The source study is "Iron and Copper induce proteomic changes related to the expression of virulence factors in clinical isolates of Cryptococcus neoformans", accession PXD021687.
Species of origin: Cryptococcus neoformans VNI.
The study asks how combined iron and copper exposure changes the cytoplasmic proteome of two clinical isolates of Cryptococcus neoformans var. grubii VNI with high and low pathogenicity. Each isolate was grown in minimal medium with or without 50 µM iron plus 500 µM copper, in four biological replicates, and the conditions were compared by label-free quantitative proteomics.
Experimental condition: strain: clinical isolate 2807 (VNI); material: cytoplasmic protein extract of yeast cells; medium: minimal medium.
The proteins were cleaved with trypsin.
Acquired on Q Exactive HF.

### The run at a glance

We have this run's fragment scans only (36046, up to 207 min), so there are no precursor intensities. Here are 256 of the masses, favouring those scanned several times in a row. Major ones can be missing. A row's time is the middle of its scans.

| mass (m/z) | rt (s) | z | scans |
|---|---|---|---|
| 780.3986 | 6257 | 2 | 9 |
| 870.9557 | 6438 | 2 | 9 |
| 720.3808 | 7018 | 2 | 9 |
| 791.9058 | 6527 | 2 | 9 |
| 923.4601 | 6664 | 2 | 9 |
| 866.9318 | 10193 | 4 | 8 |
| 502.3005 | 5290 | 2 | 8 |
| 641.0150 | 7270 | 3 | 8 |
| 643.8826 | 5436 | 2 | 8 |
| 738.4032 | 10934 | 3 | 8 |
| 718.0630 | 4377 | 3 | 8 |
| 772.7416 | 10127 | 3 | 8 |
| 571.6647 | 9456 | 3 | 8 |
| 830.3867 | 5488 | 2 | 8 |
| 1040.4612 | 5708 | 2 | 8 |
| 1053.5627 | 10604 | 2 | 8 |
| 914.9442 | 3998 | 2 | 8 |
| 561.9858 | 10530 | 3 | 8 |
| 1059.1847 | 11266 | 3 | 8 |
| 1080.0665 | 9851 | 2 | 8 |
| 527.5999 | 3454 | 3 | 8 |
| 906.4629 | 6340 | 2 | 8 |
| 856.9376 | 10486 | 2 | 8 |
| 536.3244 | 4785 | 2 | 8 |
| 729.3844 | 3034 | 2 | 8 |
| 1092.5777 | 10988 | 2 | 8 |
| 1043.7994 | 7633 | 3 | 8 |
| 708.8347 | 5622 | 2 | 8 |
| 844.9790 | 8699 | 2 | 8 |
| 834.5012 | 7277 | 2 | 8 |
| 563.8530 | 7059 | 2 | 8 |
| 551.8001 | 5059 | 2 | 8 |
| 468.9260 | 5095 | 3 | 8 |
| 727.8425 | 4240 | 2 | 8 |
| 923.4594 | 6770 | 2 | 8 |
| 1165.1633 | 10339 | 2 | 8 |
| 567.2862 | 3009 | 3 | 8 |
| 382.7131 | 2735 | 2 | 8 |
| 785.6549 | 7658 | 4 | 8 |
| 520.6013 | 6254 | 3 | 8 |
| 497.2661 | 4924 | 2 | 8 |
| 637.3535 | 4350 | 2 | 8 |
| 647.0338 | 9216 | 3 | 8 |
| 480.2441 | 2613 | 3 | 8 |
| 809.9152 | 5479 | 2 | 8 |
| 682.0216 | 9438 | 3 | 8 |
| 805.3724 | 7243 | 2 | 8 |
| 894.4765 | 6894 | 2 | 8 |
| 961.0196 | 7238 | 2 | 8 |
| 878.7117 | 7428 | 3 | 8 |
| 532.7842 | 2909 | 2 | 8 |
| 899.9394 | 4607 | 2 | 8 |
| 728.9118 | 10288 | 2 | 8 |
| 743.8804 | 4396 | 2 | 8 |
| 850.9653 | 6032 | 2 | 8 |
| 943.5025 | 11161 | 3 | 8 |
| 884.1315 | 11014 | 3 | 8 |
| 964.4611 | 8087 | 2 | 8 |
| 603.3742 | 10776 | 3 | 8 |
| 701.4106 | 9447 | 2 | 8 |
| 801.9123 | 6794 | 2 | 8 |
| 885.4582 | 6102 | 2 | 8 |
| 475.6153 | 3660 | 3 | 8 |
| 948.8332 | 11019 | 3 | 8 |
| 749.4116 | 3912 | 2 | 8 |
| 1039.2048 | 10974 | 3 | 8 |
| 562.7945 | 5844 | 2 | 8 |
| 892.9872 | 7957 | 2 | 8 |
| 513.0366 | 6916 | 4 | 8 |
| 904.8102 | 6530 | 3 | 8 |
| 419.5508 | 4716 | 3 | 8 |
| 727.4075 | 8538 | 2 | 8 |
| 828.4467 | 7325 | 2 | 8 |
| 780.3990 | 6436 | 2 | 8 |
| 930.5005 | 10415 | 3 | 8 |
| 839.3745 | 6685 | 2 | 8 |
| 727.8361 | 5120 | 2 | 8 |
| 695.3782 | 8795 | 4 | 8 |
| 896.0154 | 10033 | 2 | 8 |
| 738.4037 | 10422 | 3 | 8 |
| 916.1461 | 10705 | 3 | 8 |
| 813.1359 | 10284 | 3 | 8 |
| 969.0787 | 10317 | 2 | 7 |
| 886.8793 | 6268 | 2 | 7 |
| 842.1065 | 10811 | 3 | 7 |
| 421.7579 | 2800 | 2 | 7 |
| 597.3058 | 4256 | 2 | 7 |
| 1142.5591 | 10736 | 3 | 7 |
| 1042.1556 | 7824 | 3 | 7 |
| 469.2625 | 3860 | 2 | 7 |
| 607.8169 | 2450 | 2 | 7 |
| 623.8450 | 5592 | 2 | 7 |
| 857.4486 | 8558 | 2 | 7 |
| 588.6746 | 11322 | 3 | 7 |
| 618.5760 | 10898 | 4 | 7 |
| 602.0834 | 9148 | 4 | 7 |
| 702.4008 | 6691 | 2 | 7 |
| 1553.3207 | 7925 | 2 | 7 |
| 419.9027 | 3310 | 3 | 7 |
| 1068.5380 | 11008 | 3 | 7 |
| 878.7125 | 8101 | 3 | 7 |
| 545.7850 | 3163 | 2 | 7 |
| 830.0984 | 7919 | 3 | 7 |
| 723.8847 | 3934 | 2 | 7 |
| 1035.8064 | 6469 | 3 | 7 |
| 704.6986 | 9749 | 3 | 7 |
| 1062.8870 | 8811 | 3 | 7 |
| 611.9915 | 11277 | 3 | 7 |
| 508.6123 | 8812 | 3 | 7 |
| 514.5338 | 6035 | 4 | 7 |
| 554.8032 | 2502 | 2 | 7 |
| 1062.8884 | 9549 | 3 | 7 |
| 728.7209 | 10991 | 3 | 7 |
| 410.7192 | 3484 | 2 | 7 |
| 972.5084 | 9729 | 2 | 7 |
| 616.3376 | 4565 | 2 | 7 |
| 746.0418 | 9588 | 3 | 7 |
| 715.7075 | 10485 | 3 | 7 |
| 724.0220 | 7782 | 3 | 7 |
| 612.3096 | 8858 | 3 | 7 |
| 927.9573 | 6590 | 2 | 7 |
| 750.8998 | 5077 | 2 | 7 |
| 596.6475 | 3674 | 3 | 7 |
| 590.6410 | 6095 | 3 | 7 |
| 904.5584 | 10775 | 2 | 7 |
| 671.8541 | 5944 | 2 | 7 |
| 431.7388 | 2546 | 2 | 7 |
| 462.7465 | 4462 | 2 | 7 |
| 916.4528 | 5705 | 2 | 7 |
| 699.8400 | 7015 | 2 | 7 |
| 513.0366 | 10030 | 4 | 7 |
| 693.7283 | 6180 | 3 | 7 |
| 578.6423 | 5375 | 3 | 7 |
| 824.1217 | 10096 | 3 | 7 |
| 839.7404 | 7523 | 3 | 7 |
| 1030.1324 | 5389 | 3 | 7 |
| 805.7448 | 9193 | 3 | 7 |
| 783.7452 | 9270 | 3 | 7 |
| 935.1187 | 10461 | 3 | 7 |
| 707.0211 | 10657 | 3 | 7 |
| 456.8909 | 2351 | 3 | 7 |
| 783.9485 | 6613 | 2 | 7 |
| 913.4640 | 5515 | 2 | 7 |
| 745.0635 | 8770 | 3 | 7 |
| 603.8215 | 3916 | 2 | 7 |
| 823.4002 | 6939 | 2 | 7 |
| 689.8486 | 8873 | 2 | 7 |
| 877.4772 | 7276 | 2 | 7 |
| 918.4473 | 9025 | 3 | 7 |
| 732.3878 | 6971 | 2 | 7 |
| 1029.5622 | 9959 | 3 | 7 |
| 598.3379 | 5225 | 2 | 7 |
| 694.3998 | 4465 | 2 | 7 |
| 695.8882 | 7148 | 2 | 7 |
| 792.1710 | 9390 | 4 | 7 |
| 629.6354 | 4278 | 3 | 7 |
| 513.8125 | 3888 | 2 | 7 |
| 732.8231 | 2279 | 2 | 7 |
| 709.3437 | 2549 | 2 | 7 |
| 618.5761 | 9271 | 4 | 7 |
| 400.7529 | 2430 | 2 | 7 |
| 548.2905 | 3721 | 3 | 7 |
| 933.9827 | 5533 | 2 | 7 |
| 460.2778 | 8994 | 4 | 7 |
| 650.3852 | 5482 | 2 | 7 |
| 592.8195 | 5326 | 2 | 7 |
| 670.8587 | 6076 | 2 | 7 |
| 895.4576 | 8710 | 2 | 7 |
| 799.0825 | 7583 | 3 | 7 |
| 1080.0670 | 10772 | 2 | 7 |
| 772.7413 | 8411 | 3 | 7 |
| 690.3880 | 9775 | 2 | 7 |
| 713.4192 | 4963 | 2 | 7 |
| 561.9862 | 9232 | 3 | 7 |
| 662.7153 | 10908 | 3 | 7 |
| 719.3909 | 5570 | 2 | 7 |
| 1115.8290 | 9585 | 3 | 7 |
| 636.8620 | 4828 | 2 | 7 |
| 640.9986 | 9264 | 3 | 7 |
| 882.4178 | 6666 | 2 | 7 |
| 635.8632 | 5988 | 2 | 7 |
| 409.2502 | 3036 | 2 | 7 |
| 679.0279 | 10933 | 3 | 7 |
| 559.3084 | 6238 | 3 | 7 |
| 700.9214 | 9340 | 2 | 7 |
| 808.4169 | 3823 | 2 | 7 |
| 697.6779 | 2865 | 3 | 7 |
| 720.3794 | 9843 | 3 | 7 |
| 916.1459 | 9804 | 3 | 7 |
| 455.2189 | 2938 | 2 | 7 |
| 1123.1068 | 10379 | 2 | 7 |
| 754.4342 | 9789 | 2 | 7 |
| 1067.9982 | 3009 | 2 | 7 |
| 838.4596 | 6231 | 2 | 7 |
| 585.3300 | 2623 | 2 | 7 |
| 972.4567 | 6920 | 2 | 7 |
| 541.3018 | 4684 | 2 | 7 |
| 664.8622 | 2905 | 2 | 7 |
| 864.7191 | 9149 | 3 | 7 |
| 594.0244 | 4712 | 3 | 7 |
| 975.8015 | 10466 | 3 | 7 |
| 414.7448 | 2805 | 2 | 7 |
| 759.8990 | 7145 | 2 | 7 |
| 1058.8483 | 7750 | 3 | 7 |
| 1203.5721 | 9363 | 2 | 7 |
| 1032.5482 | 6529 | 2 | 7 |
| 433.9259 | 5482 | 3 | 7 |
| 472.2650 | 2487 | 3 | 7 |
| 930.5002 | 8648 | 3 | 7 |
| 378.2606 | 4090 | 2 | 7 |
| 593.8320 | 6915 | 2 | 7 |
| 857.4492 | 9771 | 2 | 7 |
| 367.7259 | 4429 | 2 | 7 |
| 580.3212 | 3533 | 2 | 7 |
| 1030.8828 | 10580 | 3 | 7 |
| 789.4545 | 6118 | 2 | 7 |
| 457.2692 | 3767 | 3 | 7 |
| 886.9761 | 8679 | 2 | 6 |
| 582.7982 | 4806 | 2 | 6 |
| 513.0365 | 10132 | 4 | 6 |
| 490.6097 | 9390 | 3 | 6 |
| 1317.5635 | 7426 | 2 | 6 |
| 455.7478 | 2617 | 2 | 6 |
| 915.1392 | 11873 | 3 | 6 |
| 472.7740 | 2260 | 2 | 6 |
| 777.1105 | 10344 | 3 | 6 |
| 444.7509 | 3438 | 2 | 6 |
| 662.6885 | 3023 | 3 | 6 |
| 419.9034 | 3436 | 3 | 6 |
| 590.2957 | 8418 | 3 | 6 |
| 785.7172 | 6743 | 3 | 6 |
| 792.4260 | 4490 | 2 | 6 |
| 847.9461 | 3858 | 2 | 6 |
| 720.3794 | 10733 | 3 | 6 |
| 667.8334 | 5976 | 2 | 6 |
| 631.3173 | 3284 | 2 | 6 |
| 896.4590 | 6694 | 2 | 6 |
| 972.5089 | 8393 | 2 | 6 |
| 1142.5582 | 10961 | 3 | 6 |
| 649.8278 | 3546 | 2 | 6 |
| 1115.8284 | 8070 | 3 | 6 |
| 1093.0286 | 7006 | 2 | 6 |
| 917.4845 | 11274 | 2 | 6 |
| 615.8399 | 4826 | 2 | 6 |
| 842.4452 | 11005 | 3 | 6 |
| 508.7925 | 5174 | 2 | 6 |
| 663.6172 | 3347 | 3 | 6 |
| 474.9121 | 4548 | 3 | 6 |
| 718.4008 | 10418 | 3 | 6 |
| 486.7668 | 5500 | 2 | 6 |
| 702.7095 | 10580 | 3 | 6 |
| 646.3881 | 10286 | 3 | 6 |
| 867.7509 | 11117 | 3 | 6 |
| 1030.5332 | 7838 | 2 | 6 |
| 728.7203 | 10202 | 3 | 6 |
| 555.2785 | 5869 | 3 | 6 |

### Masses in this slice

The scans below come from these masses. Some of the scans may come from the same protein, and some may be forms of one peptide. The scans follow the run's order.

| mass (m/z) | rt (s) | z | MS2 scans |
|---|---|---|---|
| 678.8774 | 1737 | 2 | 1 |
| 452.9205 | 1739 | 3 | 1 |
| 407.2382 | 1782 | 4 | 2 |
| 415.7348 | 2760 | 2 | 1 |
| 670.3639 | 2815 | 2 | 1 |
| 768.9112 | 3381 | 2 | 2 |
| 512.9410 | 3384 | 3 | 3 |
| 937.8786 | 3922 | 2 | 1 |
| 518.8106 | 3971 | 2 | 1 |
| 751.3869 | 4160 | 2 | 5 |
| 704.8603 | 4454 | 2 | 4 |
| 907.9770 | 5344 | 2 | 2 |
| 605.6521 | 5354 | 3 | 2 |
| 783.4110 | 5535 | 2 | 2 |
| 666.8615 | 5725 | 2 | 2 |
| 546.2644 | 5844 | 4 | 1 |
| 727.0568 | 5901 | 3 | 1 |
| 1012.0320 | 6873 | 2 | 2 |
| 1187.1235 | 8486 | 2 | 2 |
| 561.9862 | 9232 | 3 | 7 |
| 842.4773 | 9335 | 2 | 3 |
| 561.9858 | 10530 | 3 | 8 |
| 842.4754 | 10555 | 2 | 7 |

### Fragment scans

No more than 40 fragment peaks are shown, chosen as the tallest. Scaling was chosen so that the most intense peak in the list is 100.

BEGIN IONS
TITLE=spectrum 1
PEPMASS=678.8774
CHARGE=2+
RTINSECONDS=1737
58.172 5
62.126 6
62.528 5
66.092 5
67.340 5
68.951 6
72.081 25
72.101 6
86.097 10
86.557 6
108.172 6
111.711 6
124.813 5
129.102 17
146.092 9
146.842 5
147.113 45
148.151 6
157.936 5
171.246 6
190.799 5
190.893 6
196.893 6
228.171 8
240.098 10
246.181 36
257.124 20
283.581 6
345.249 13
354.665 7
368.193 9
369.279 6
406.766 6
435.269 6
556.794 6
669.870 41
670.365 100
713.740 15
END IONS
Best candidate: QQGVKDENIVVK (confidence 90%)
Source protein: 6,7-dimethyl-8-ribityllumazine synthase (CNAG_05712, J9VTV6)
Matched peaks: y1 (147.113), y2 (246.181), y3 (345.249), b2 (257.124), y1-H2O (129.102), y2-H2O (228.171), b2-NH3 (240.098), parent-H2O²⁺ (669.870), parent-NH3²⁺ (670.365), immonium V (72.081), immonium L/I (86.097)

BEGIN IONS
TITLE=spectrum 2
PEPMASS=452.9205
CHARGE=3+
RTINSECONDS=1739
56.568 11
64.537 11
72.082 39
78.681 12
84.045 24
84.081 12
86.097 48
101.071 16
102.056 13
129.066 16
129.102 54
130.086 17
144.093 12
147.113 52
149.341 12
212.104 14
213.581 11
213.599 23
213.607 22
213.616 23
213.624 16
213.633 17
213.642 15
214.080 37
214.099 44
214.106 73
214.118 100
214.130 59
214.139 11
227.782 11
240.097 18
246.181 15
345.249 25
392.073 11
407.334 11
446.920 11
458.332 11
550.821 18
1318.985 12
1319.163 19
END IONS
The same neutral mass as scan 1, in a different charge state and at about the same time. Recurring here: scan 1's y1, y2 and y3.
Best candidate: QQGVKDENIVVK (confidence 90%)
Source protein: 6,7-dimethyl-8-ribityllumazine synthase (CNAG_05712, J9VTV6)
Matched peaks: y1 (147.113), y2 (246.181), y3 (345.249), y4 (458.332), y10²⁺ (550.821), y1-H2O (129.102), y1-NH3 (130.086), b2-NH3 (240.097), a1 (101.071), parent-H2O³⁺ (446.920), immonium V (72.082), immonium E-H2O (84.045), immonium K-NH3 (84.081), immonium L/I (86.097), immonium E (102.056)

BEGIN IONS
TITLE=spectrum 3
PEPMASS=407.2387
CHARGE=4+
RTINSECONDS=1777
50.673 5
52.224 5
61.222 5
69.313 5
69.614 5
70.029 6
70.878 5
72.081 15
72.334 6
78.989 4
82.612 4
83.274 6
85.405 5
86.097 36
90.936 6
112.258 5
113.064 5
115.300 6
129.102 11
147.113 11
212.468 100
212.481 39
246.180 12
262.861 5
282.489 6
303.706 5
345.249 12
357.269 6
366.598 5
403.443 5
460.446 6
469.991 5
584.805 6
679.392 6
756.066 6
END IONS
Relative to scan 1, the neutral mass is about 269.19 Da heavier. The peaks in common include that scan's y1, y2 and y3.
Best candidate: LRQQGVKDENIVVK (confidence 90%)
Source protein: 6,7-dimethyl-8-ribityllumazine synthase (CNAG_05712, J9VTV6)
Matched peaks: y1 (147.113), y2 (246.180), y3 (345.249), b10²⁺ (584.805), y1-H2O (129.102), immonium V (72.081), immonium L/I (86.097)

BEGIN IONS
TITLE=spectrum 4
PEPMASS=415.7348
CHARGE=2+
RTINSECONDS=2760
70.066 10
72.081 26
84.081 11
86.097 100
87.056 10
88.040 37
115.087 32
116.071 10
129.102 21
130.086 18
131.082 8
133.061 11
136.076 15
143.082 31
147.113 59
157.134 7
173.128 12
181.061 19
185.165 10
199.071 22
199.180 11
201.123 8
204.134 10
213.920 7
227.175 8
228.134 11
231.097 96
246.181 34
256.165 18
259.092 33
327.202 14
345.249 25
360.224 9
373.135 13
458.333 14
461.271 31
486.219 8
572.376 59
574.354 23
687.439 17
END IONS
Best candidate: not identified

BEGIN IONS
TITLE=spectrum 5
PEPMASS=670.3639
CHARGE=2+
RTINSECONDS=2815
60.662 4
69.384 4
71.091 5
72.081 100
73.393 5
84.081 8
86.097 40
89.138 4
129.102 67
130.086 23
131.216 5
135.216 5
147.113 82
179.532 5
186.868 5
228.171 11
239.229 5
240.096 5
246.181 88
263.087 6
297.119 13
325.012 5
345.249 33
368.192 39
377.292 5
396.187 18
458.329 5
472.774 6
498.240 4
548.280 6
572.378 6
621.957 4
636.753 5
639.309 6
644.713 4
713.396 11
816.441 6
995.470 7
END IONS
Against scan 2, this peptide measures about 17.03 Da lighter. The peaks in common include scan 2's y1, y2, y3 and y4.
Best candidate: (pyro)-QQGVKDENIVVK (confidence 99%)
Source protein: 6,7-dimethyl-8-ribityllumazine synthase (CNAG_05712, J9VTV6)
Matched peaks: y1 (147.113), y2 (246.181), y3 (345.249), y4 (458.329), y5 (572.378), y7 (816.441), y8²⁺ (472.774), b2 (240.096), b3 (297.119), b4 (396.187), b6 (639.309), b9 (995.470), b9²⁺ (498.240), y1-H2O (129.102), y1-NH3 (130.086), y2-H2O (228.171), a4 (368.192), immonium V (72.081), immonium K-NH3 (84.081), immonium L/I (86.097)

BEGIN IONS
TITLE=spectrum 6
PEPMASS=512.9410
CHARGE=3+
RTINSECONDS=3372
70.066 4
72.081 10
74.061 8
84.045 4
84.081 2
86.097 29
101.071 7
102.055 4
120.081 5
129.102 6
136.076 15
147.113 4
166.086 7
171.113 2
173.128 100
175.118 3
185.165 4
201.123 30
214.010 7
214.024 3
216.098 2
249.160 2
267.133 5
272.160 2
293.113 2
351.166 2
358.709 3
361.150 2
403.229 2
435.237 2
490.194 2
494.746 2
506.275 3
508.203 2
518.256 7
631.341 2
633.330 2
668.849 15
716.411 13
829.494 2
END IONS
Best candidate: TVAGSYELPLAC(cam)KK (confidence 99%)
Source protein: 6,7-dimethyl-8-ribityllumazine synthase (CNAG_05712, J9VTV6)
Matched peaks: y1 (147.113), y1²⁺ (74.061), y3 (435.237), y4 (506.275), y6 (716.411), y6²⁺ (358.709), y7 (829.494), y11²⁺ (633.330), y12²⁺ (668.849), b2 (201.123), b3 (272.160), y1-H2O (129.102), a2 (173.128), int(VA) (171.113), int(AGS) (216.098), int(YE) (293.113), immonium P (70.066), immonium V (72.081), immonium E-H2O (84.045), immonium K-NH3 (84.081), immonium L/I (86.097), immonium E (102.055), immonium Y (136.076)

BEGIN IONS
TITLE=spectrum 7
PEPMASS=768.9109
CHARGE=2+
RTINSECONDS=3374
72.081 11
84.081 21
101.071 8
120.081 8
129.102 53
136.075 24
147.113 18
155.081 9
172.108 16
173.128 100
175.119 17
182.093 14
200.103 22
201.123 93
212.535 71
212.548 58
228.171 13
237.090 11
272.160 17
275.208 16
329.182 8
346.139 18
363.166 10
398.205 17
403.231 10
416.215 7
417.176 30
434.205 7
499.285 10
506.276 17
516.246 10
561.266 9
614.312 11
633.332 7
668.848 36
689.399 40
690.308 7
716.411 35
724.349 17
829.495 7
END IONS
The same neutral mass as scan 6, at another charge and at about the same time. The peaks in common include that scan's b2, b3, y1, y4, y6, y7, y11²⁺ and y12²⁺.
Best candidate: TVAGSYELPLAC(cam)KK (confidence 99%)
Source protein: 6,7-dimethyl-8-ribityllumazine synthase (CNAG_05712, J9VTV6)
Matched peaks: y1 (147.113), y2 (275.208), y4 (506.276), y6 (716.411), y7 (829.495), y11²⁺ (633.332), y12²⁺ (668.848), b2 (201.123), b3 (272.160), b4 (329.182), b5 (416.215), y1-H2O (129.102), b5-H2O (398.205), b6-H2O (561.266), b7-H2O (690.308), a2 (173.128), immonium V (72.081), immonium K-NH3 (84.081), immonium Y (136.075)

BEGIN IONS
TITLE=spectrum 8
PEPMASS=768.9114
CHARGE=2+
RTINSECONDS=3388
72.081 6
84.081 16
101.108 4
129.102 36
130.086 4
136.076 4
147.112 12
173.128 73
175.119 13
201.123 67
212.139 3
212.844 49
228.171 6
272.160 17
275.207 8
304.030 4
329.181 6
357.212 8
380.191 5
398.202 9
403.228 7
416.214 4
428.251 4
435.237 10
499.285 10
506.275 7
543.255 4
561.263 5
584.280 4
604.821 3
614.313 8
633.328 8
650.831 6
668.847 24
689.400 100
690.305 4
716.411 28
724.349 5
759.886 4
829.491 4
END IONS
Same precursor as scan 7 and at about the same time. Recurring here: that scan's b5, y1, y2, y4, y6, y7, y11²⁺ and y12²⁺.
Best candidate: TVAGSYELPLAC(cam)KK (confidence 99%)
Source protein: 6,7-dimethyl-8-ribityllumazine synthase (CNAG_05712, J9VTV6)
Matched peaks: y1 (147.112), y2 (275.207), y3 (435.237), y4 (506.275), y6 (716.411), y7 (829.491), y10²⁺ (604.821), y11²⁺ (633.328), y12²⁺ (668.847), b2 (201.123), b3 (272.160), b4 (329.181), b5 (416.214), y1-H2O (129.102), y1-NH3 (130.086), b5-H2O (398.202), b6-H2O (561.263), b7-H2O (690.305), a2 (173.128), immonium V (72.081), immonium K-NH3 (84.081), immonium K (101.108), immonium Y (136.076)

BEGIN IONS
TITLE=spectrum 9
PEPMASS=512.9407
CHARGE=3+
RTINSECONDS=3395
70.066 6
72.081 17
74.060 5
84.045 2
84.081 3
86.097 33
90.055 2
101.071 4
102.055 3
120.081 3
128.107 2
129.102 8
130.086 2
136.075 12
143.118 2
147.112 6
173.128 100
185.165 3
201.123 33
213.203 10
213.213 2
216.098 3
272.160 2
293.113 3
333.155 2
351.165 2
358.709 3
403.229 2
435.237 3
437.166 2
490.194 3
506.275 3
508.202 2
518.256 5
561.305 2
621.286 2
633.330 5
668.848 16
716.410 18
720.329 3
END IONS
Same precursor as scan 6 and at about the same time. Recurring here: that scan's y1, y1²⁺, y3, y4, y6, y6²⁺, y11²⁺ and y12²⁺.
Best candidate: TVAGSYELPLAC(cam)KK (confidence 99%)
Source protein: 6,7-dimethyl-8-ribityllumazine synthase (CNAG_05712, J9VTV6)
Matched peaks: y1 (147.112), y1²⁺ (74.060), y3 (435.237), y4 (506.275), y6 (716.410), y6²⁺ (358.709), y9²⁺ (561.305), y11²⁺ (633.330), y12²⁺ (668.848), b2 (201.123), b3 (272.160), y1-H2O (129.102), y1-NH3 (130.086), a2 (173.128), int(AGS) (216.098), int(YE) (293.113), int(GSYE) (437.166), immonium P (70.066), immonium V (72.081), immonium E-H2O (84.045), immonium K-NH3 (84.081), immonium L/I (86.097), immonium E (102.055), immonium Y (136.075)

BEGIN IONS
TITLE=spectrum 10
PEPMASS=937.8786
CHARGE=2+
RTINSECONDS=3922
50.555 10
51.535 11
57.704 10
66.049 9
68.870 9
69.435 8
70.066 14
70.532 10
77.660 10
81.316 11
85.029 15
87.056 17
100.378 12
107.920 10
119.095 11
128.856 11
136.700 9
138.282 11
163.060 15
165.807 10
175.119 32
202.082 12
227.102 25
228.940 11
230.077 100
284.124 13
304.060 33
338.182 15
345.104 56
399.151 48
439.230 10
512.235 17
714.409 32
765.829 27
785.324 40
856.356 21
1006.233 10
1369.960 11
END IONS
Best candidate: NDDPEGDIYAGC(cam)ETYR (confidence 90%)
Source protein: N-acetyltransferase domain-containing protein (CNAG_02047, J9VMR4)
Matched peaks: y1 (175.119), y2 (338.182), y3 (439.230), y6 (785.324), y7 (856.356), y13²⁺ (765.829), b2 (230.077), b3 (345.104), a1 (87.056), a2 (202.082), int(PE) (227.102), int(PEG) (284.124), int(DPEG) (399.151), int(PEGDI) (512.235), immonium P (70.066)

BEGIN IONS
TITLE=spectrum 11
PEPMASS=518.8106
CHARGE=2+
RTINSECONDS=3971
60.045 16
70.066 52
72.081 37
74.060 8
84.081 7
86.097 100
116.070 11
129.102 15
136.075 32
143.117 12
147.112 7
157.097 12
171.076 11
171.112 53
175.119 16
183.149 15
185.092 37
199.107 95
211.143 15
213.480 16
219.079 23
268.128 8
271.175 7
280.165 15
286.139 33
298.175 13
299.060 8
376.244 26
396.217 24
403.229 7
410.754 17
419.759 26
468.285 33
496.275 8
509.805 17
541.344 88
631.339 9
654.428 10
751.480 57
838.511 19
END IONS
Best candidate: TPSPLPVGIR (confidence 99%)
Source protein: N-acetyltransferase domain-containing protein (CNAG_02047, J9VMR4)
Matched peaks: y1 (175.119), y5 (541.344), y5²⁺ (271.175), y6 (654.428), y7 (751.480), y7²⁺ (376.244), y8 (838.511), y8²⁺ (419.759), y9²⁺ (468.285), b2 (199.107), b3 (286.139), b5 (496.275), y8-H2O²⁺ (410.754), b3-H2O (268.128), a1 (74.060), a2 (171.112), parent-H2O²⁺ (509.805), int(VG-CO) (129.102), int(VG) (157.097), int(PL-CO) (183.149), int(PS) (185.092), int(PL) (211.143), int(SPL-H2O) (280.165), int(SPL) (298.175), immonium S (60.045), immonium P (70.066), immonium V (72.081), immonium L/I (86.097)

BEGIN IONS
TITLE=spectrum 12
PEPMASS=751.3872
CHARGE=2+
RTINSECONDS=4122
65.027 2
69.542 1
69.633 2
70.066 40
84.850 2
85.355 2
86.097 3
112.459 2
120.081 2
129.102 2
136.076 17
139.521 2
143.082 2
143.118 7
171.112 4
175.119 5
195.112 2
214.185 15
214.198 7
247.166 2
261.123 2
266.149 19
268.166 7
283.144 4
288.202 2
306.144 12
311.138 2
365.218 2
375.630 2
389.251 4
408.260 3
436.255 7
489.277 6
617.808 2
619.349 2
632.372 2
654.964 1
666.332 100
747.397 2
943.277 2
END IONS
Best candidate: GLPPAPTTYDGSGLR (confidence 99%)
Source protein: 6,7-dimethyl-8-ribityllumazine synthase (CNAG_05712, J9VTV6)
Matched peaks: y1 (175.119), y2 (288.202), y5 (489.277), y12²⁺ (617.808), y13²⁺ (666.332), b2 (171.112), b3 (268.166), b4 (365.218), b5 (436.255), a2 (143.118), a5 (408.260), int(PP) (195.112), int(PPA) (266.149), immonium P (70.066), immonium L/I (86.097), immonium Y (136.076)

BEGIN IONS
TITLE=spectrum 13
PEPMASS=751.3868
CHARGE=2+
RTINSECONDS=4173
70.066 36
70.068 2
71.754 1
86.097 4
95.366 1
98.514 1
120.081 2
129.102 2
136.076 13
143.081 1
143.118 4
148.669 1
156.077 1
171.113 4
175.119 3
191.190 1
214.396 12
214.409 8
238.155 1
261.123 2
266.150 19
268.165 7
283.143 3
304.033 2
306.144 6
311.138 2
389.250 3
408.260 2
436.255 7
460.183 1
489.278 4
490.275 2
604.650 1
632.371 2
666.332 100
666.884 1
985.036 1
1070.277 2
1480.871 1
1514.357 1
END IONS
The same precursor as scan 12. The peaks in common include that scan's b2, b3, b5, y1, y5 and y13²⁺.
Best candidate: GLPPAPTTYDGSGLR (confidence 90%)
Source protein: 6,7-dimethyl-8-ribityllumazine synthase (CNAG_05712, J9VTV6)
Matched peaks: y1 (175.119), y5 (489.278), y13²⁺ (666.332), b2 (171.113), b3 (268.165), b5 (436.255), a2 (143.118), a5 (408.260), int(PPA) (266.150), immonium P (70.066), immonium L/I (86.097), immonium Y (136.076)

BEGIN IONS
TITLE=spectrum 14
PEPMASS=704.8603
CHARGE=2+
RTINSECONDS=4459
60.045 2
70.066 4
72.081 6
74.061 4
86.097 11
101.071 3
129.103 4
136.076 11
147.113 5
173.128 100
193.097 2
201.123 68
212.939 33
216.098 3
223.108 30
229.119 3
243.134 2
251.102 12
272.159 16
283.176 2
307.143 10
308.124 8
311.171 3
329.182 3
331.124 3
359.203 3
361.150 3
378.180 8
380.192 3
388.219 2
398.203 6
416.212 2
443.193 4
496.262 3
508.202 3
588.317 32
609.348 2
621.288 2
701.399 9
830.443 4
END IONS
Relative to scan 9, the neutral mass is about 128.09 Da lighter. Recurring here: that scan's b2, b3 and y1. Shifted by that mass: that scan's y3 to 307.143 (y2 here), y4 to 378.180 (y3 here), y6 to 588.317 (y5 here).
Best candidate: TVAGSYELPLAC(cam)K (confidence 99%)
Source protein: 6,7-dimethyl-8-ribityllumazine synthase (CNAG_05712, J9VTV6)
Matched peaks: y1 (147.113), y2 (307.143), y3 (378.180), y5 (588.317), y6 (701.399), y7 (830.443), b2 (201.123), b3 (272.159), b4 (329.182), b5 (416.212), y1-H2O (129.103), y3-NH3 (361.150), b4-H2O (311.171), b5-H2O (398.203), a1 (74.061), a2 (173.128), a5 (388.219), int(AGS) (216.098), int(EL) (243.134), immonium S (60.045), immonium P (70.066), immonium V (72.081), immonium L/I (86.097), immonium Y (136.076)
Probably mixed in: SYGYSNEIGPGVYDIHSPR/3 at m/z 704.33, with b2 (251.102), b3 (308.124), y3 (359.203), y4 (496.262), y5 (609.348)

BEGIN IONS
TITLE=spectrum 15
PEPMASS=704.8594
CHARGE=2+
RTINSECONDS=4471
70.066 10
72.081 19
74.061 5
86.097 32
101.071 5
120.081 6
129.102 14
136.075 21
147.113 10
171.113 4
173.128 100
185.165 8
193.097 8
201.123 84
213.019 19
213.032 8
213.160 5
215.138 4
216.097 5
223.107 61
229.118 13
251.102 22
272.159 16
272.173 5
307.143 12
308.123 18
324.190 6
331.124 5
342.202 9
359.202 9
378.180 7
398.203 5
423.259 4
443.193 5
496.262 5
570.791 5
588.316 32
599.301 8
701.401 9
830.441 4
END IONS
The same precursor as scan 14 and at about the same time. Recurring here: scan 14's b2, b3, y1, y2, y3, y5, y6 and y7.
Best candidate: TVAGSYELPLAC(cam)K (confidence 99%)
Source protein: 6,7-dimethyl-8-ribityllumazine synthase (CNAG_05712, J9VTV6)
Matched peaks: y1 (147.113), y2 (307.143), y3 (378.180), y5 (588.316), y6 (701.401), y7 (830.441), b2 (201.123), b3 (272.159), y1-H2O (129.102), b5-H2O (398.203), a1 (74.061), a2 (173.128), int(VA) (171.113), int(AGS) (216.097), int(SY-CO) (223.107), int(SY) (251.102), int(GSY) (308.123), immonium P (70.066), immonium V (72.081), immonium L/I (86.097), immonium Y (136.075)

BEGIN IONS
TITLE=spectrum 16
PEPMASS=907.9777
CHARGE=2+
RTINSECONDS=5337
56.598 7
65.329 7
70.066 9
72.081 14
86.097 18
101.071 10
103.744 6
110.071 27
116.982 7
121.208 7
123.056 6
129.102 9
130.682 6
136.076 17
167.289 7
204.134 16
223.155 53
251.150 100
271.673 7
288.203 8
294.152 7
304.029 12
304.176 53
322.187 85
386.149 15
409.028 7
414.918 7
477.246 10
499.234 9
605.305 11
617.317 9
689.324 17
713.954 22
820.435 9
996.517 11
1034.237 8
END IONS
Best candidate: HIAPADTLPPIPDSWGK (confidence 90%)
Source protein: N-acetyltransferase domain-containing protein (CNAG_02047, J9VMR4)
Matched peaks: y2 (204.134), y4 (477.246), y6 (689.324), y9 (996.517), b2 (251.150), b3 (322.187), b6 (605.305), y1-H2O (129.102), b3-H2O (304.176), a2 (223.155), immonium P (70.066), immonium L/I (86.097), immonium H (110.071)

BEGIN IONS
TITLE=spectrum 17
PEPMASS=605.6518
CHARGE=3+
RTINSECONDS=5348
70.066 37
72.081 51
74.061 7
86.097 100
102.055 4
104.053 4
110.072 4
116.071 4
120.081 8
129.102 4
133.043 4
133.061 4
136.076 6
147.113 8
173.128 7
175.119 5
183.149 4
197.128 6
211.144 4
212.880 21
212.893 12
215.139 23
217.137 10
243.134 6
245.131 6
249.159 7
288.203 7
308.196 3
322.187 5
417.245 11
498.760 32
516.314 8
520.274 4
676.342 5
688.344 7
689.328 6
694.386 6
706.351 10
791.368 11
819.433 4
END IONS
Best candidate: HIAPADTLPPIPDSWGK (confidence 90%)
Source protein: N-acetyltransferase domain-containing protein (CNAG_02047, J9VMR4)
Matched peaks: y1 (147.113), y1²⁺ (74.061), y6 (689.328), y9²⁺ (498.760), b3 (322.187), b7 (706.351), b8 (819.433), y1-H2O (129.102), b7-H2O (688.344), int(LP-CO) (183.149), int(TL-H2O) (197.128), int(LP) (211.144), int(TL) (215.139), int(LPP) (308.196), int(PPIPD) (520.274), immonium P (70.066), immonium L/I (86.097), immonium H (110.072)

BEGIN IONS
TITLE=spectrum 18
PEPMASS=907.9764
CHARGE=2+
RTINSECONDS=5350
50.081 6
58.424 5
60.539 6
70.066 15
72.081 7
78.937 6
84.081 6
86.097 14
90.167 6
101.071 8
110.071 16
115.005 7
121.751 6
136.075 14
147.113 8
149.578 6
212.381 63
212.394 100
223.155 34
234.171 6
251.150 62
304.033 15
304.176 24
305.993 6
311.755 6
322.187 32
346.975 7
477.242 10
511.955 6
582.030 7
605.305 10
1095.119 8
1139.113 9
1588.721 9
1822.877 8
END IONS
Same precursor as scan 16 and at about the same time. Recurring here: scan 16's b2, b3, b6 and y4.
Best candidate: HIAPADTLPPIPDSWGK (confidence 90%)
Source protein: N-acetyltransferase domain-containing protein (CNAG_02047, J9VMR4)
Matched peaks: y1 (147.113), y4 (477.242), b2 (251.150), b3 (322.187), b6 (605.305), b3-H2O (304.176), a2 (223.155), immonium P (70.066), immonium K-NH3 (84.081), immonium L/I (86.097), immonium H (110.071)

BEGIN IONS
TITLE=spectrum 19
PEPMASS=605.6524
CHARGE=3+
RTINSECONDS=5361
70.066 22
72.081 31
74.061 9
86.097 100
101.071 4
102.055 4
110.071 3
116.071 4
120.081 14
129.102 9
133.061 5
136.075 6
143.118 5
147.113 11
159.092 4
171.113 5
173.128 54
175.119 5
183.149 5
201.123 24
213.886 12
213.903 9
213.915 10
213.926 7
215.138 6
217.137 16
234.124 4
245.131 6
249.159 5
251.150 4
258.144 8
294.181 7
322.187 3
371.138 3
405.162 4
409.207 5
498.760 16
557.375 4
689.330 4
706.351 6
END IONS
Same precursor as scan 17 and at about the same time. Recurring here: scan 17's b3, b7, y1, y1²⁺, y6 and y9²⁺.
Best candidate: HIAPADTLPPIPDSWGK (confidence 90%)
Source protein: N-acetyltransferase domain-containing protein (CNAG_02047, J9VMR4)
Matched peaks: y1 (147.113), y1²⁺ (74.061), y6 (689.330), y9²⁺ (498.760), b2 (251.150), b3 (322.187), b7 (706.351), y1-H2O (129.102), immonium P (70.066), immonium L/I (86.097), immonium H (110.071), immonium W (159.092)

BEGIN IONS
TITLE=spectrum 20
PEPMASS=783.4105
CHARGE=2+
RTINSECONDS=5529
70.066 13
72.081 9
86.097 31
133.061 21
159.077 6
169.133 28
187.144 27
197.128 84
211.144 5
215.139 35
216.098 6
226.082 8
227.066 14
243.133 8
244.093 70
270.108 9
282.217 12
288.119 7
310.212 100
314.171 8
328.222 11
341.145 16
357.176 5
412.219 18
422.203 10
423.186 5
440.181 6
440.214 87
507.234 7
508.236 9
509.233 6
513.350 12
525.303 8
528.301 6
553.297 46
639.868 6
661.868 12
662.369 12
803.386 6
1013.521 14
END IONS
Best candidate: DQPVIPLPEEVSSR (confidence 90%)
Source protein: N-acetyltransferase domain-containing protein (CNAG_02047, J9VMR4)
Matched peaks: y7 (803.386), y9 (1013.521), y12²⁺ (661.868), b2 (244.093), b3 (341.145), b4 (440.214), b5 (553.297), b2-H2O (226.082), b2-NH3 (227.066), b4-H2O (422.203), b4-NH3 (423.186), a2 (216.098), a4 (412.219), a5 (525.303), int(PV-CO) (169.133), int(PV) (197.128), int(IP) (211.144), int(PVI) (310.212), immonium P (70.066), immonium V (72.081), immonium L/I (86.097), y12²⁺ isotope (662.369)

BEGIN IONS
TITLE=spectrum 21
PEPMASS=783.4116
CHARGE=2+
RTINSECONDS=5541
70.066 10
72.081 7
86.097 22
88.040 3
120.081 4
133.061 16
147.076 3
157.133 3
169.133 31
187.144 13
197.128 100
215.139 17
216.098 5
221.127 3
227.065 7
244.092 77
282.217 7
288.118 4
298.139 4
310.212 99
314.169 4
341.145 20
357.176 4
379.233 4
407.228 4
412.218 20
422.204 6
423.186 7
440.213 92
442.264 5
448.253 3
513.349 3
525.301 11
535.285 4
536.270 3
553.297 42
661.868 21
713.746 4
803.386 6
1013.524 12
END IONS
Same precursor as scan 20 and at about the same time. Shared peaks include that scan's b2, b3, b4, b5, y7, y9 and y12²⁺.
Best candidate: DQPVIPLPEEVSSR (confidence 90%)
Source protein: N-acetyltransferase domain-containing protein (CNAG_02047, J9VMR4)
Matched peaks: y4 (448.253), y7 (803.386), y9 (1013.524), y12²⁺ (661.868), b2 (244.092), b3 (341.145), b4 (440.213), b5 (553.297), b2-NH3 (227.065), b4-H2O (422.204), b4-NH3 (423.186), b5-H2O (535.285), b5-NH3 (536.270), a1 (88.040), a2 (216.098), a4 (412.218), a5 (525.301), int(PV-CO) (169.133), int(PV) (197.128), int(PVI) (310.212), immonium P (70.066), immonium V (72.081), immonium L/I (86.097)

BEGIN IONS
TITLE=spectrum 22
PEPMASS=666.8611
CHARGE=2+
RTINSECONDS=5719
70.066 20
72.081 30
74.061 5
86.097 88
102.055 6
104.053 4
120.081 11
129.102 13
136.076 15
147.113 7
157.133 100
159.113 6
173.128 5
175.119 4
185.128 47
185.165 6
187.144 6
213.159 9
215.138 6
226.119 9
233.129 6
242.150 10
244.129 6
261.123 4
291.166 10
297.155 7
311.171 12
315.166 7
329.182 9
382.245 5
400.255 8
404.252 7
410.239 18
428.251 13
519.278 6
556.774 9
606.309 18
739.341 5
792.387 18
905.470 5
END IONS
Best candidate: AIGSVLWSDIGSK (confidence 99%)
Source protein: N-acetyltransferase domain-containing protein (CNAG_02047, J9VMR4)
Matched peaks: y1 (147.113), y3 (291.166), y4 (404.252), y5 (519.278), y6 (606.309), y7 (792.387), y8 (905.470), b2 (185.128), b3 (242.150), b4 (329.182), b5 (428.251), y1-H2O (129.102), b4-H2O (311.171), b5-H2O (410.239), a2 (157.133), a5 (400.255), int(VL-CO) (185.165), int(VL) (213.159), int(GSV-H2O) (226.119), int(GSV) (244.129), immonium V (72.081), immonium L/I (86.097)

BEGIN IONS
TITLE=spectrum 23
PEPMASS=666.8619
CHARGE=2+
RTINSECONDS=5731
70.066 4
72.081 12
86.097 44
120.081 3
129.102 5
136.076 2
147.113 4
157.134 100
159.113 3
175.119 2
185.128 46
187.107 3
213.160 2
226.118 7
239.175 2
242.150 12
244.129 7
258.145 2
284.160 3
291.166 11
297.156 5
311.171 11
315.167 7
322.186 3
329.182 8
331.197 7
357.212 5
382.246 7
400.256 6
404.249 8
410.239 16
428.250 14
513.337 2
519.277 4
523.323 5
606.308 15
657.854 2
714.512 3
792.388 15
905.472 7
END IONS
The same precursor as scan 22 and at about the same time. Shared peaks include scan 22's b5, y1, y3, y4, y5, y6, y7 and y8.
Best candidate: AIGSVLWSDIGSK (confidence 99%)
Source protein: N-acetyltransferase domain-containing protein (CNAG_02047, J9VMR4)
Matched peaks: y1 (147.113), y3 (291.166), y4 (404.249), y5 (519.277), y6 (606.308), y7 (792.388), y8 (905.472), b2 (185.128), b3 (242.150), b4 (329.182), b5 (428.250), y1-H2O (129.102), b4-H2O (311.171), b5-H2O (410.239), b6-H2O (523.323), a2 (157.134), a5 (400.256), parent-H2O²⁺ (657.854), int(SV-CO) (159.113), int(SV) (187.107), int(VL) (213.160), int(GSV-H2O) (226.118), int(GSV) (244.129), int(IGS) (258.145), int(IGSV) (357.212), immonium V (72.081), immonium L/I (86.097)

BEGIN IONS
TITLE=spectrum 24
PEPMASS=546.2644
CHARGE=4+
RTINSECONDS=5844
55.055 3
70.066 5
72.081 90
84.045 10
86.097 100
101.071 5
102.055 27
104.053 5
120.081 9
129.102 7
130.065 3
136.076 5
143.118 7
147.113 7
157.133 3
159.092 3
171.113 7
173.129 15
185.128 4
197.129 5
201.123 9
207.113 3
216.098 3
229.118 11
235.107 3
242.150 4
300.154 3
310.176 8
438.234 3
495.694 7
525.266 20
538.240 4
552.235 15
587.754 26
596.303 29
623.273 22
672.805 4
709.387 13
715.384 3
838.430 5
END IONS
Best candidate: GHNHGEDWGLAAVELASQYK (confidence 99%)
Source protein: 6,7-dimethyl-8-ribityllumazine synthase (CNAG_05712, J9VTV6)
Matched peaks: y1 (147.113), y2 (310.176), y3 (438.234), y4 (525.266), y5 (596.303), y6 (709.387), y7 (838.430), b9²⁺ (495.694), b10²⁺ (552.235), b11²⁺ (587.754), b12²⁺ (623.273), b13²⁺ (672.805), y1-H2O (129.102), int(GL-CO) (143.118), int(LA-CO) (157.133), int(GL) (171.113), int(LA) (185.128), int(VE-CO) (201.123), int(SQ) (216.098), int(VE) (229.118), int(GLA) (242.150), int(AVE) (300.154), immonium V (72.081), immonium E-H2O (84.045), immonium L/I (86.097), immonium Q (101.071), immonium E (102.055), immonium Y (136.076), immonium W (159.092)

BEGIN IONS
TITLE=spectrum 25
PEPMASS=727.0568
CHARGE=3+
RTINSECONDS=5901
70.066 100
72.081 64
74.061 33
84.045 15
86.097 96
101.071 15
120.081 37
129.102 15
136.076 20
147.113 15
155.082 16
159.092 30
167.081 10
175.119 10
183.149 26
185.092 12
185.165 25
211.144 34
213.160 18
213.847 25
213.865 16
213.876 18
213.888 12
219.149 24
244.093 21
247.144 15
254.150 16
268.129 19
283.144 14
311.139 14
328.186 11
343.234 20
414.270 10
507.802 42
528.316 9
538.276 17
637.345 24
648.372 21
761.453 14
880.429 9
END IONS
Best candidate: RAYFVQDPSTPGVLSFAPVK (confidence 90%)
Source protein: N-acetyltransferase domain-containing protein (CNAG_02047, J9VMR4)
Matched peaks: y1 (147.113), y1²⁺ (74.061), y3 (343.234), y4 (414.270), y6 (648.372), y7 (761.453), y10²⁺ (507.802), b4 (538.276), b5 (637.345), b7 (880.429), y1-H2O (129.102), int(PG) (155.082), int(PS-H2O) (167.081), int(PS) (185.092), int(VL-CO) (185.165), int(VL) (213.160), int(FV-CO) (219.149), int(QD) (244.093), int(FV) (247.144), int(PGV) (254.150), int(YF-CO) (283.144), int(YF) (311.139), immonium P (70.066), immonium V (72.081), immonium Q-NH3 (84.045), immonium L/I (86.097), immonium Q (101.071), immonium F (120.081), immonium Y (136.076)

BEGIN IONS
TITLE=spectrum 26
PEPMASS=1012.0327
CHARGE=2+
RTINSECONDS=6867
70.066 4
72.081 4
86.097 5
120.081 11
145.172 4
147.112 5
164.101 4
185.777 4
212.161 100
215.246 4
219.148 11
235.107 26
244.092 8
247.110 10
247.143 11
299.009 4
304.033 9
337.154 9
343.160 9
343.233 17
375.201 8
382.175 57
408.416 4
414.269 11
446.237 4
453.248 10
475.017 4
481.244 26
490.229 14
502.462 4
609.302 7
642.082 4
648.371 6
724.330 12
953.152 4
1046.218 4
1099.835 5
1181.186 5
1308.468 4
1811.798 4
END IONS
Relative to scan 25, the neutral mass is about 156.10 Da lighter. The peaks in common include that scan's y1, y3, y4 and y6. Shifted by that mass: scan 25's b4 to 382.175 (b3 here), b5 to 481.244 (b4 here), b7 to 724.330 (b6 here).
Best candidate: AYFVQDPSTPGVLSFAPVK (confidence 99%)
Source protein: N-acetyltransferase domain-containing protein (CNAG_02047, J9VMR4)
Matched peaks: y1 (147.112), y3 (343.233), y4 (414.269), y6 (648.371), b2 (235.107), b3 (382.175), b4 (481.244), b5 (609.302), b6 (724.330), a4 (453.248), int(FV-CO) (219.148), int(QD) (244.092), int(FV) (247.143), int(VQD) (343.160), int(FVQ) (375.201), int(FVQD) (490.229), immonium P (70.066), immonium V (72.081), immonium L/I (86.097), immonium F (120.081)

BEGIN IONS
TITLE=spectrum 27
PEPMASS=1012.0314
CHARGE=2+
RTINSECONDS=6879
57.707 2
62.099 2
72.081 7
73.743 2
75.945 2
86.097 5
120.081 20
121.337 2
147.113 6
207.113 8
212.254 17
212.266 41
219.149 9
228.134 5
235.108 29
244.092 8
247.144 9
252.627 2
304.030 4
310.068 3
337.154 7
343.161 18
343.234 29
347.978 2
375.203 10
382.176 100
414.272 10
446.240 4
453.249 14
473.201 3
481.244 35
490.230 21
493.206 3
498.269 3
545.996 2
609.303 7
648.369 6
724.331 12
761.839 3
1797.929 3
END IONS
The same precursor as scan 26 and at about the same time. The peaks in common include scan 26's b3, b4, b5, b6, y1, y3, y4 and y6.
Best candidate: AYFVQDPSTPGVLSFAPVK (confidence 99%)
Source protein: N-acetyltransferase domain-containing protein (CNAG_02047, J9VMR4)
Matched peaks: y1 (147.113), y3 (343.234), y4 (414.272), y6 (648.369), b2 (235.108), b3 (382.176), b4 (481.244), b5 (609.303), b6 (724.331), a2 (207.113), a4 (453.249), int(FV-CO) (219.149), int(VQ) (228.134), int(QD) (244.092), int(FV) (247.144), int(VQD) (343.161), int(FVQ) (375.203), int(FVQD) (490.230), immonium V (72.081), immonium L/I (86.097), immonium F (120.081)

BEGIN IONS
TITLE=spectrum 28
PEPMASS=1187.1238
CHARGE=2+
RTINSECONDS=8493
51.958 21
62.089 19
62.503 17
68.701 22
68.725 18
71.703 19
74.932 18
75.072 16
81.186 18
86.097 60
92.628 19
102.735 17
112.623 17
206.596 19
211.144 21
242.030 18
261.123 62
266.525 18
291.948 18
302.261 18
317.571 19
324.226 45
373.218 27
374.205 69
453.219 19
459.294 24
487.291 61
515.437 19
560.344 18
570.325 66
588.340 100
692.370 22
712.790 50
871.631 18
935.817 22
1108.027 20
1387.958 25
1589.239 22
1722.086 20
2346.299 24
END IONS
Best candidate: no peptide assigned

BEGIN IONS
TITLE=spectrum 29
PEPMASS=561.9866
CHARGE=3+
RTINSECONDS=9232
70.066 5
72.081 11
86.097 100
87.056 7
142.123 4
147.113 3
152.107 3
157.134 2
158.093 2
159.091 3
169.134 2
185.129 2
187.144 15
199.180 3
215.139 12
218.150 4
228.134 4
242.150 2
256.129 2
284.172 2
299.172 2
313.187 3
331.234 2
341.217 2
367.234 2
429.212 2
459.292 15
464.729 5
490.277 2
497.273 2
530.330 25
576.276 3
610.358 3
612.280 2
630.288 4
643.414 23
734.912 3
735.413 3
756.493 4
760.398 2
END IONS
Best candidate: WNDTIINALLAGALAK (confidence 99%)
Source protein: 6,7-dimethyl-8-ribityllumazine synthase (CNAG_05712, J9VTV6)
Matched peaks: y1 (147.113), y2 (218.150), y3 (331.234), y5 (459.292), y6 (530.330), y7 (643.414), y8 (756.493), b5 (630.288), b5-H2O (612.280), int(AL-CO) (157.134), int(AL) (185.129), int(TI-CO) (187.144), int(TI) (215.139), int(IN) (228.134), int(LAG) (242.150), int(INA) (299.172), int(LAGA) (313.187), int(IIN) (341.217), immonium L/I (86.097), immonium N (87.056), immonium W (159.091)

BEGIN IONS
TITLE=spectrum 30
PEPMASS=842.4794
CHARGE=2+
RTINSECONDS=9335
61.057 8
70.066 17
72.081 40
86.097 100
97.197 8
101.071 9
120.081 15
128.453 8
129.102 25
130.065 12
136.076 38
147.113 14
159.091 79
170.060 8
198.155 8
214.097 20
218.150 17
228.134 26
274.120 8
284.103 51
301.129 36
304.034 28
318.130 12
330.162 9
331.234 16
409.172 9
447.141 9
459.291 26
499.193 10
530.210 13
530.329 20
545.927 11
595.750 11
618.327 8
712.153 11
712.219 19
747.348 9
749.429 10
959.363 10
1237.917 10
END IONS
The same neutral mass as scan 29, at another charge, but 2 min later. Shared peaks include scan 29's y1, y2, y3, y5 and y6.
Best candidate: WNDTIINALLAGALAK (confidence 90%)
Source protein: 6,7-dimethyl-8-ribityllumazine synthase (CNAG_05712, J9VTV6)
Matched peaks: y1 (147.113), y2 (218.150), y3 (331.234), y5 (459.291), y6 (530.329), y15²⁺ (749.429), b2 (301.129), y1-H2O (129.102), b2-NH3 (284.103), b4-H2O (499.193), int(IN) (228.134), immonium L/I (86.097), immonium W (159.091)

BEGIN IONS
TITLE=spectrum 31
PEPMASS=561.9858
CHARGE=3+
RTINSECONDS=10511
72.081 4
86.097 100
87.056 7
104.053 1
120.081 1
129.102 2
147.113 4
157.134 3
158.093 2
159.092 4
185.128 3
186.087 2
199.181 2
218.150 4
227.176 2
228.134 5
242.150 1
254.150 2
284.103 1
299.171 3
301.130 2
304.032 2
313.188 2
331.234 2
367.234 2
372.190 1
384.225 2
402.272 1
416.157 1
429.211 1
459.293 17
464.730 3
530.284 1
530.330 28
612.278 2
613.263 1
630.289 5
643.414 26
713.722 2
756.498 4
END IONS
The same precursor as scan 29, but 21 min later. Recurring here: scan 29's b5, y1, y2, y3, y5, y6, y7 and y8.
Best candidate: WNDTIINALLAGALAK (confidence 99%)
Source protein: 6,7-dimethyl-8-ribityllumazine synthase (CNAG_05712, J9VTV6)
Matched peaks: y1 (147.113), y2 (218.150), y3 (331.234), y4 (402.272), y5 (459.293), y6 (530.330), y7 (643.414), y8 (756.498), b2 (301.130), b3 (416.157), b5 (630.289), y1-H2O (129.102), b2-NH3 (284.103), b5-H2O (612.278), b5-NH3 (613.263), int(AL-CO) (157.134), int(NA-CO) (158.093), int(AL) (185.128), int(NA) (186.087), int(II-CO) (199.181), int(II) (227.176), int(IN) (228.134), int(LAG) (242.150), int(INA) (299.171), int(LAGA) (313.188), immonium L/I (86.097), immonium N (87.056), immonium W (159.092)

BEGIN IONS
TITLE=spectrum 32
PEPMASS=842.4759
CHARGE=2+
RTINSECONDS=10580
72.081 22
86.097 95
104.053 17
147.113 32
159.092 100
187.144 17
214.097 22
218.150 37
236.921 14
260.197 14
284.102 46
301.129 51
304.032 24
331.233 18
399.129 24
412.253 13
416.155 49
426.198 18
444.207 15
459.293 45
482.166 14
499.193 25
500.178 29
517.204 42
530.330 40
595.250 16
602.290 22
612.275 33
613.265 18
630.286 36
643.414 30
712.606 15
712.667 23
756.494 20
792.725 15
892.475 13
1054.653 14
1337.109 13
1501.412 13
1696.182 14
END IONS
The same neutral mass as scan 29, in a different charge state, but 22 min later. Shared peaks include that scan's b5, y1, y2, y3, y5, y6, y7 and y8.
Best candidate: WNDTIINALLAGALAK (confidence 99%)
Source protein: 6,7-dimethyl-8-ribityllumazine synthase (CNAG_05712, J9VTV6)
Matched peaks: y1 (147.113), y2 (218.150), y3 (331.233), y5 (459.293), y6 (530.330), y7 (643.414), y8 (756.494), y11 (1054.653), b2 (301.129), b3 (416.155), b4 (517.204), b5 (630.286), b2-NH3 (284.102), b3-NH3 (399.129), b4-H2O (499.193), b4-NH3 (500.178), b5-H2O (612.275), b5-NH3 (613.265), a5 (602.290), int(IINA) (412.253), int(NDTI) (444.207), immonium L/I (86.097), immonium W (159.092)

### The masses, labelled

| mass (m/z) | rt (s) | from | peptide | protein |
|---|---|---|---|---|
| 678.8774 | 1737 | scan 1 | QQGVKDENIVVK | 6,7-dimethyl-8-ribityllumazine synthase (J9VTV6) |
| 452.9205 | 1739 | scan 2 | QQGVKDENIVVK | 6,7-dimethyl-8-ribityllumazine synthase (J9VTV6) |
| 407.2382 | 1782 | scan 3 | LRQQGVKDENIVVK | 6,7-dimethyl-8-ribityllumazine synthase (J9VTV6) |
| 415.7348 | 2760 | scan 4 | unknown | - |
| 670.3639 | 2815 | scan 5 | (pyro)-QQGVKDENIVVK | 6,7-dimethyl-8-ribityllumazine synthase (J9VTV6) |
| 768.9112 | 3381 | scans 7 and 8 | TVAGSYELPLAC(cam)KK | 6,7-dimethyl-8-ribityllumazine synthase (J9VTV6) |
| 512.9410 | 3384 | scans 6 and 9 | TVAGSYELPLAC(cam)KK | 6,7-dimethyl-8-ribityllumazine synthase (J9VTV6) |
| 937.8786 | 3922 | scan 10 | NDDPEGDIYAGC(cam)ETYR | N-acetyltransferase domain-containing protein (J9VMR4) |
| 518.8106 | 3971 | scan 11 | TPSPLPVGIR | N-acetyltransferase domain-containing protein (J9VMR4) |
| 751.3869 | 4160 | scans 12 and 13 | GLPPAPTTYDGSGLR | 6,7-dimethyl-8-ribityllumazine synthase (J9VTV6) |
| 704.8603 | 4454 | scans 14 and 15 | TVAGSYELPLAC(cam)K | 6,7-dimethyl-8-ribityllumazine synthase (J9VTV6) |
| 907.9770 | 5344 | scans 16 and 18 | HIAPADTLPPIPDSWGK | N-acetyltransferase domain-containing protein (J9VMR4) |
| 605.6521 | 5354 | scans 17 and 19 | HIAPADTLPPIPDSWGK | N-acetyltransferase domain-containing protein (J9VMR4) |
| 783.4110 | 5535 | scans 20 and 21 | DQPVIPLPEEVSSR | N-acetyltransferase domain-containing protein (J9VMR4) |
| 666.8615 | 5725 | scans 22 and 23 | AIGSVLWSDIGSK | N-acetyltransferase domain-containing protein (J9VMR4) |
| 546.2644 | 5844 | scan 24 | GHNHGEDWGLAAVELASQYK | 6,7-dimethyl-8-ribityllumazine synthase (J9VTV6) |
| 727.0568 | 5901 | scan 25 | RAYFVQDPSTPGVLSFAPVK | N-acetyltransferase domain-containing protein (J9VMR4) |
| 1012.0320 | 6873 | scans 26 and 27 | AYFVQDPSTPGVLSFAPVK | N-acetyltransferase domain-containing protein (J9VMR4) |
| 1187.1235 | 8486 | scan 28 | unknown | - |
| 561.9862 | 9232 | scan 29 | WNDTIINALLAGALAK | 6,7-dimethyl-8-ribityllumazine synthase (J9VTV6) |
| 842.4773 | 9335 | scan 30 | WNDTIINALLAGALAK | 6,7-dimethyl-8-ribityllumazine synthase (J9VTV6) |
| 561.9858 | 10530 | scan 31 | WNDTIINALLAGALAK | 6,7-dimethyl-8-ribityllumazine synthase (J9VTV6) |
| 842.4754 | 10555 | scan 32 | WNDTIINALLAGALAK | 6,7-dimethyl-8-ribityllumazine synthase (J9VTV6) |

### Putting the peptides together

- Scans 1, 2, 3, 5, 6, 7, 8, 9, 12, 13, 14, 15, 24, 29, 30, 31 and 32: 7 peptides of 6,7-dimethyl-8-ribityllumazine synthase (CNAG_05712, J9VTV6). These scans cover residues 8-22, 30-73 and 195-214 of its 221 residues.
- Scans 10, 11, 16, 17, 18, 19, 20, 21, 22, 23, 25, 26 and 27: 7 peptides of N-acetyltransferase domain-containing protein (CNAG_02047, J9VMR4). These scans cover residues 67-82, 128-158, 162-174, 244-263 and 270-279 of its 397 residues.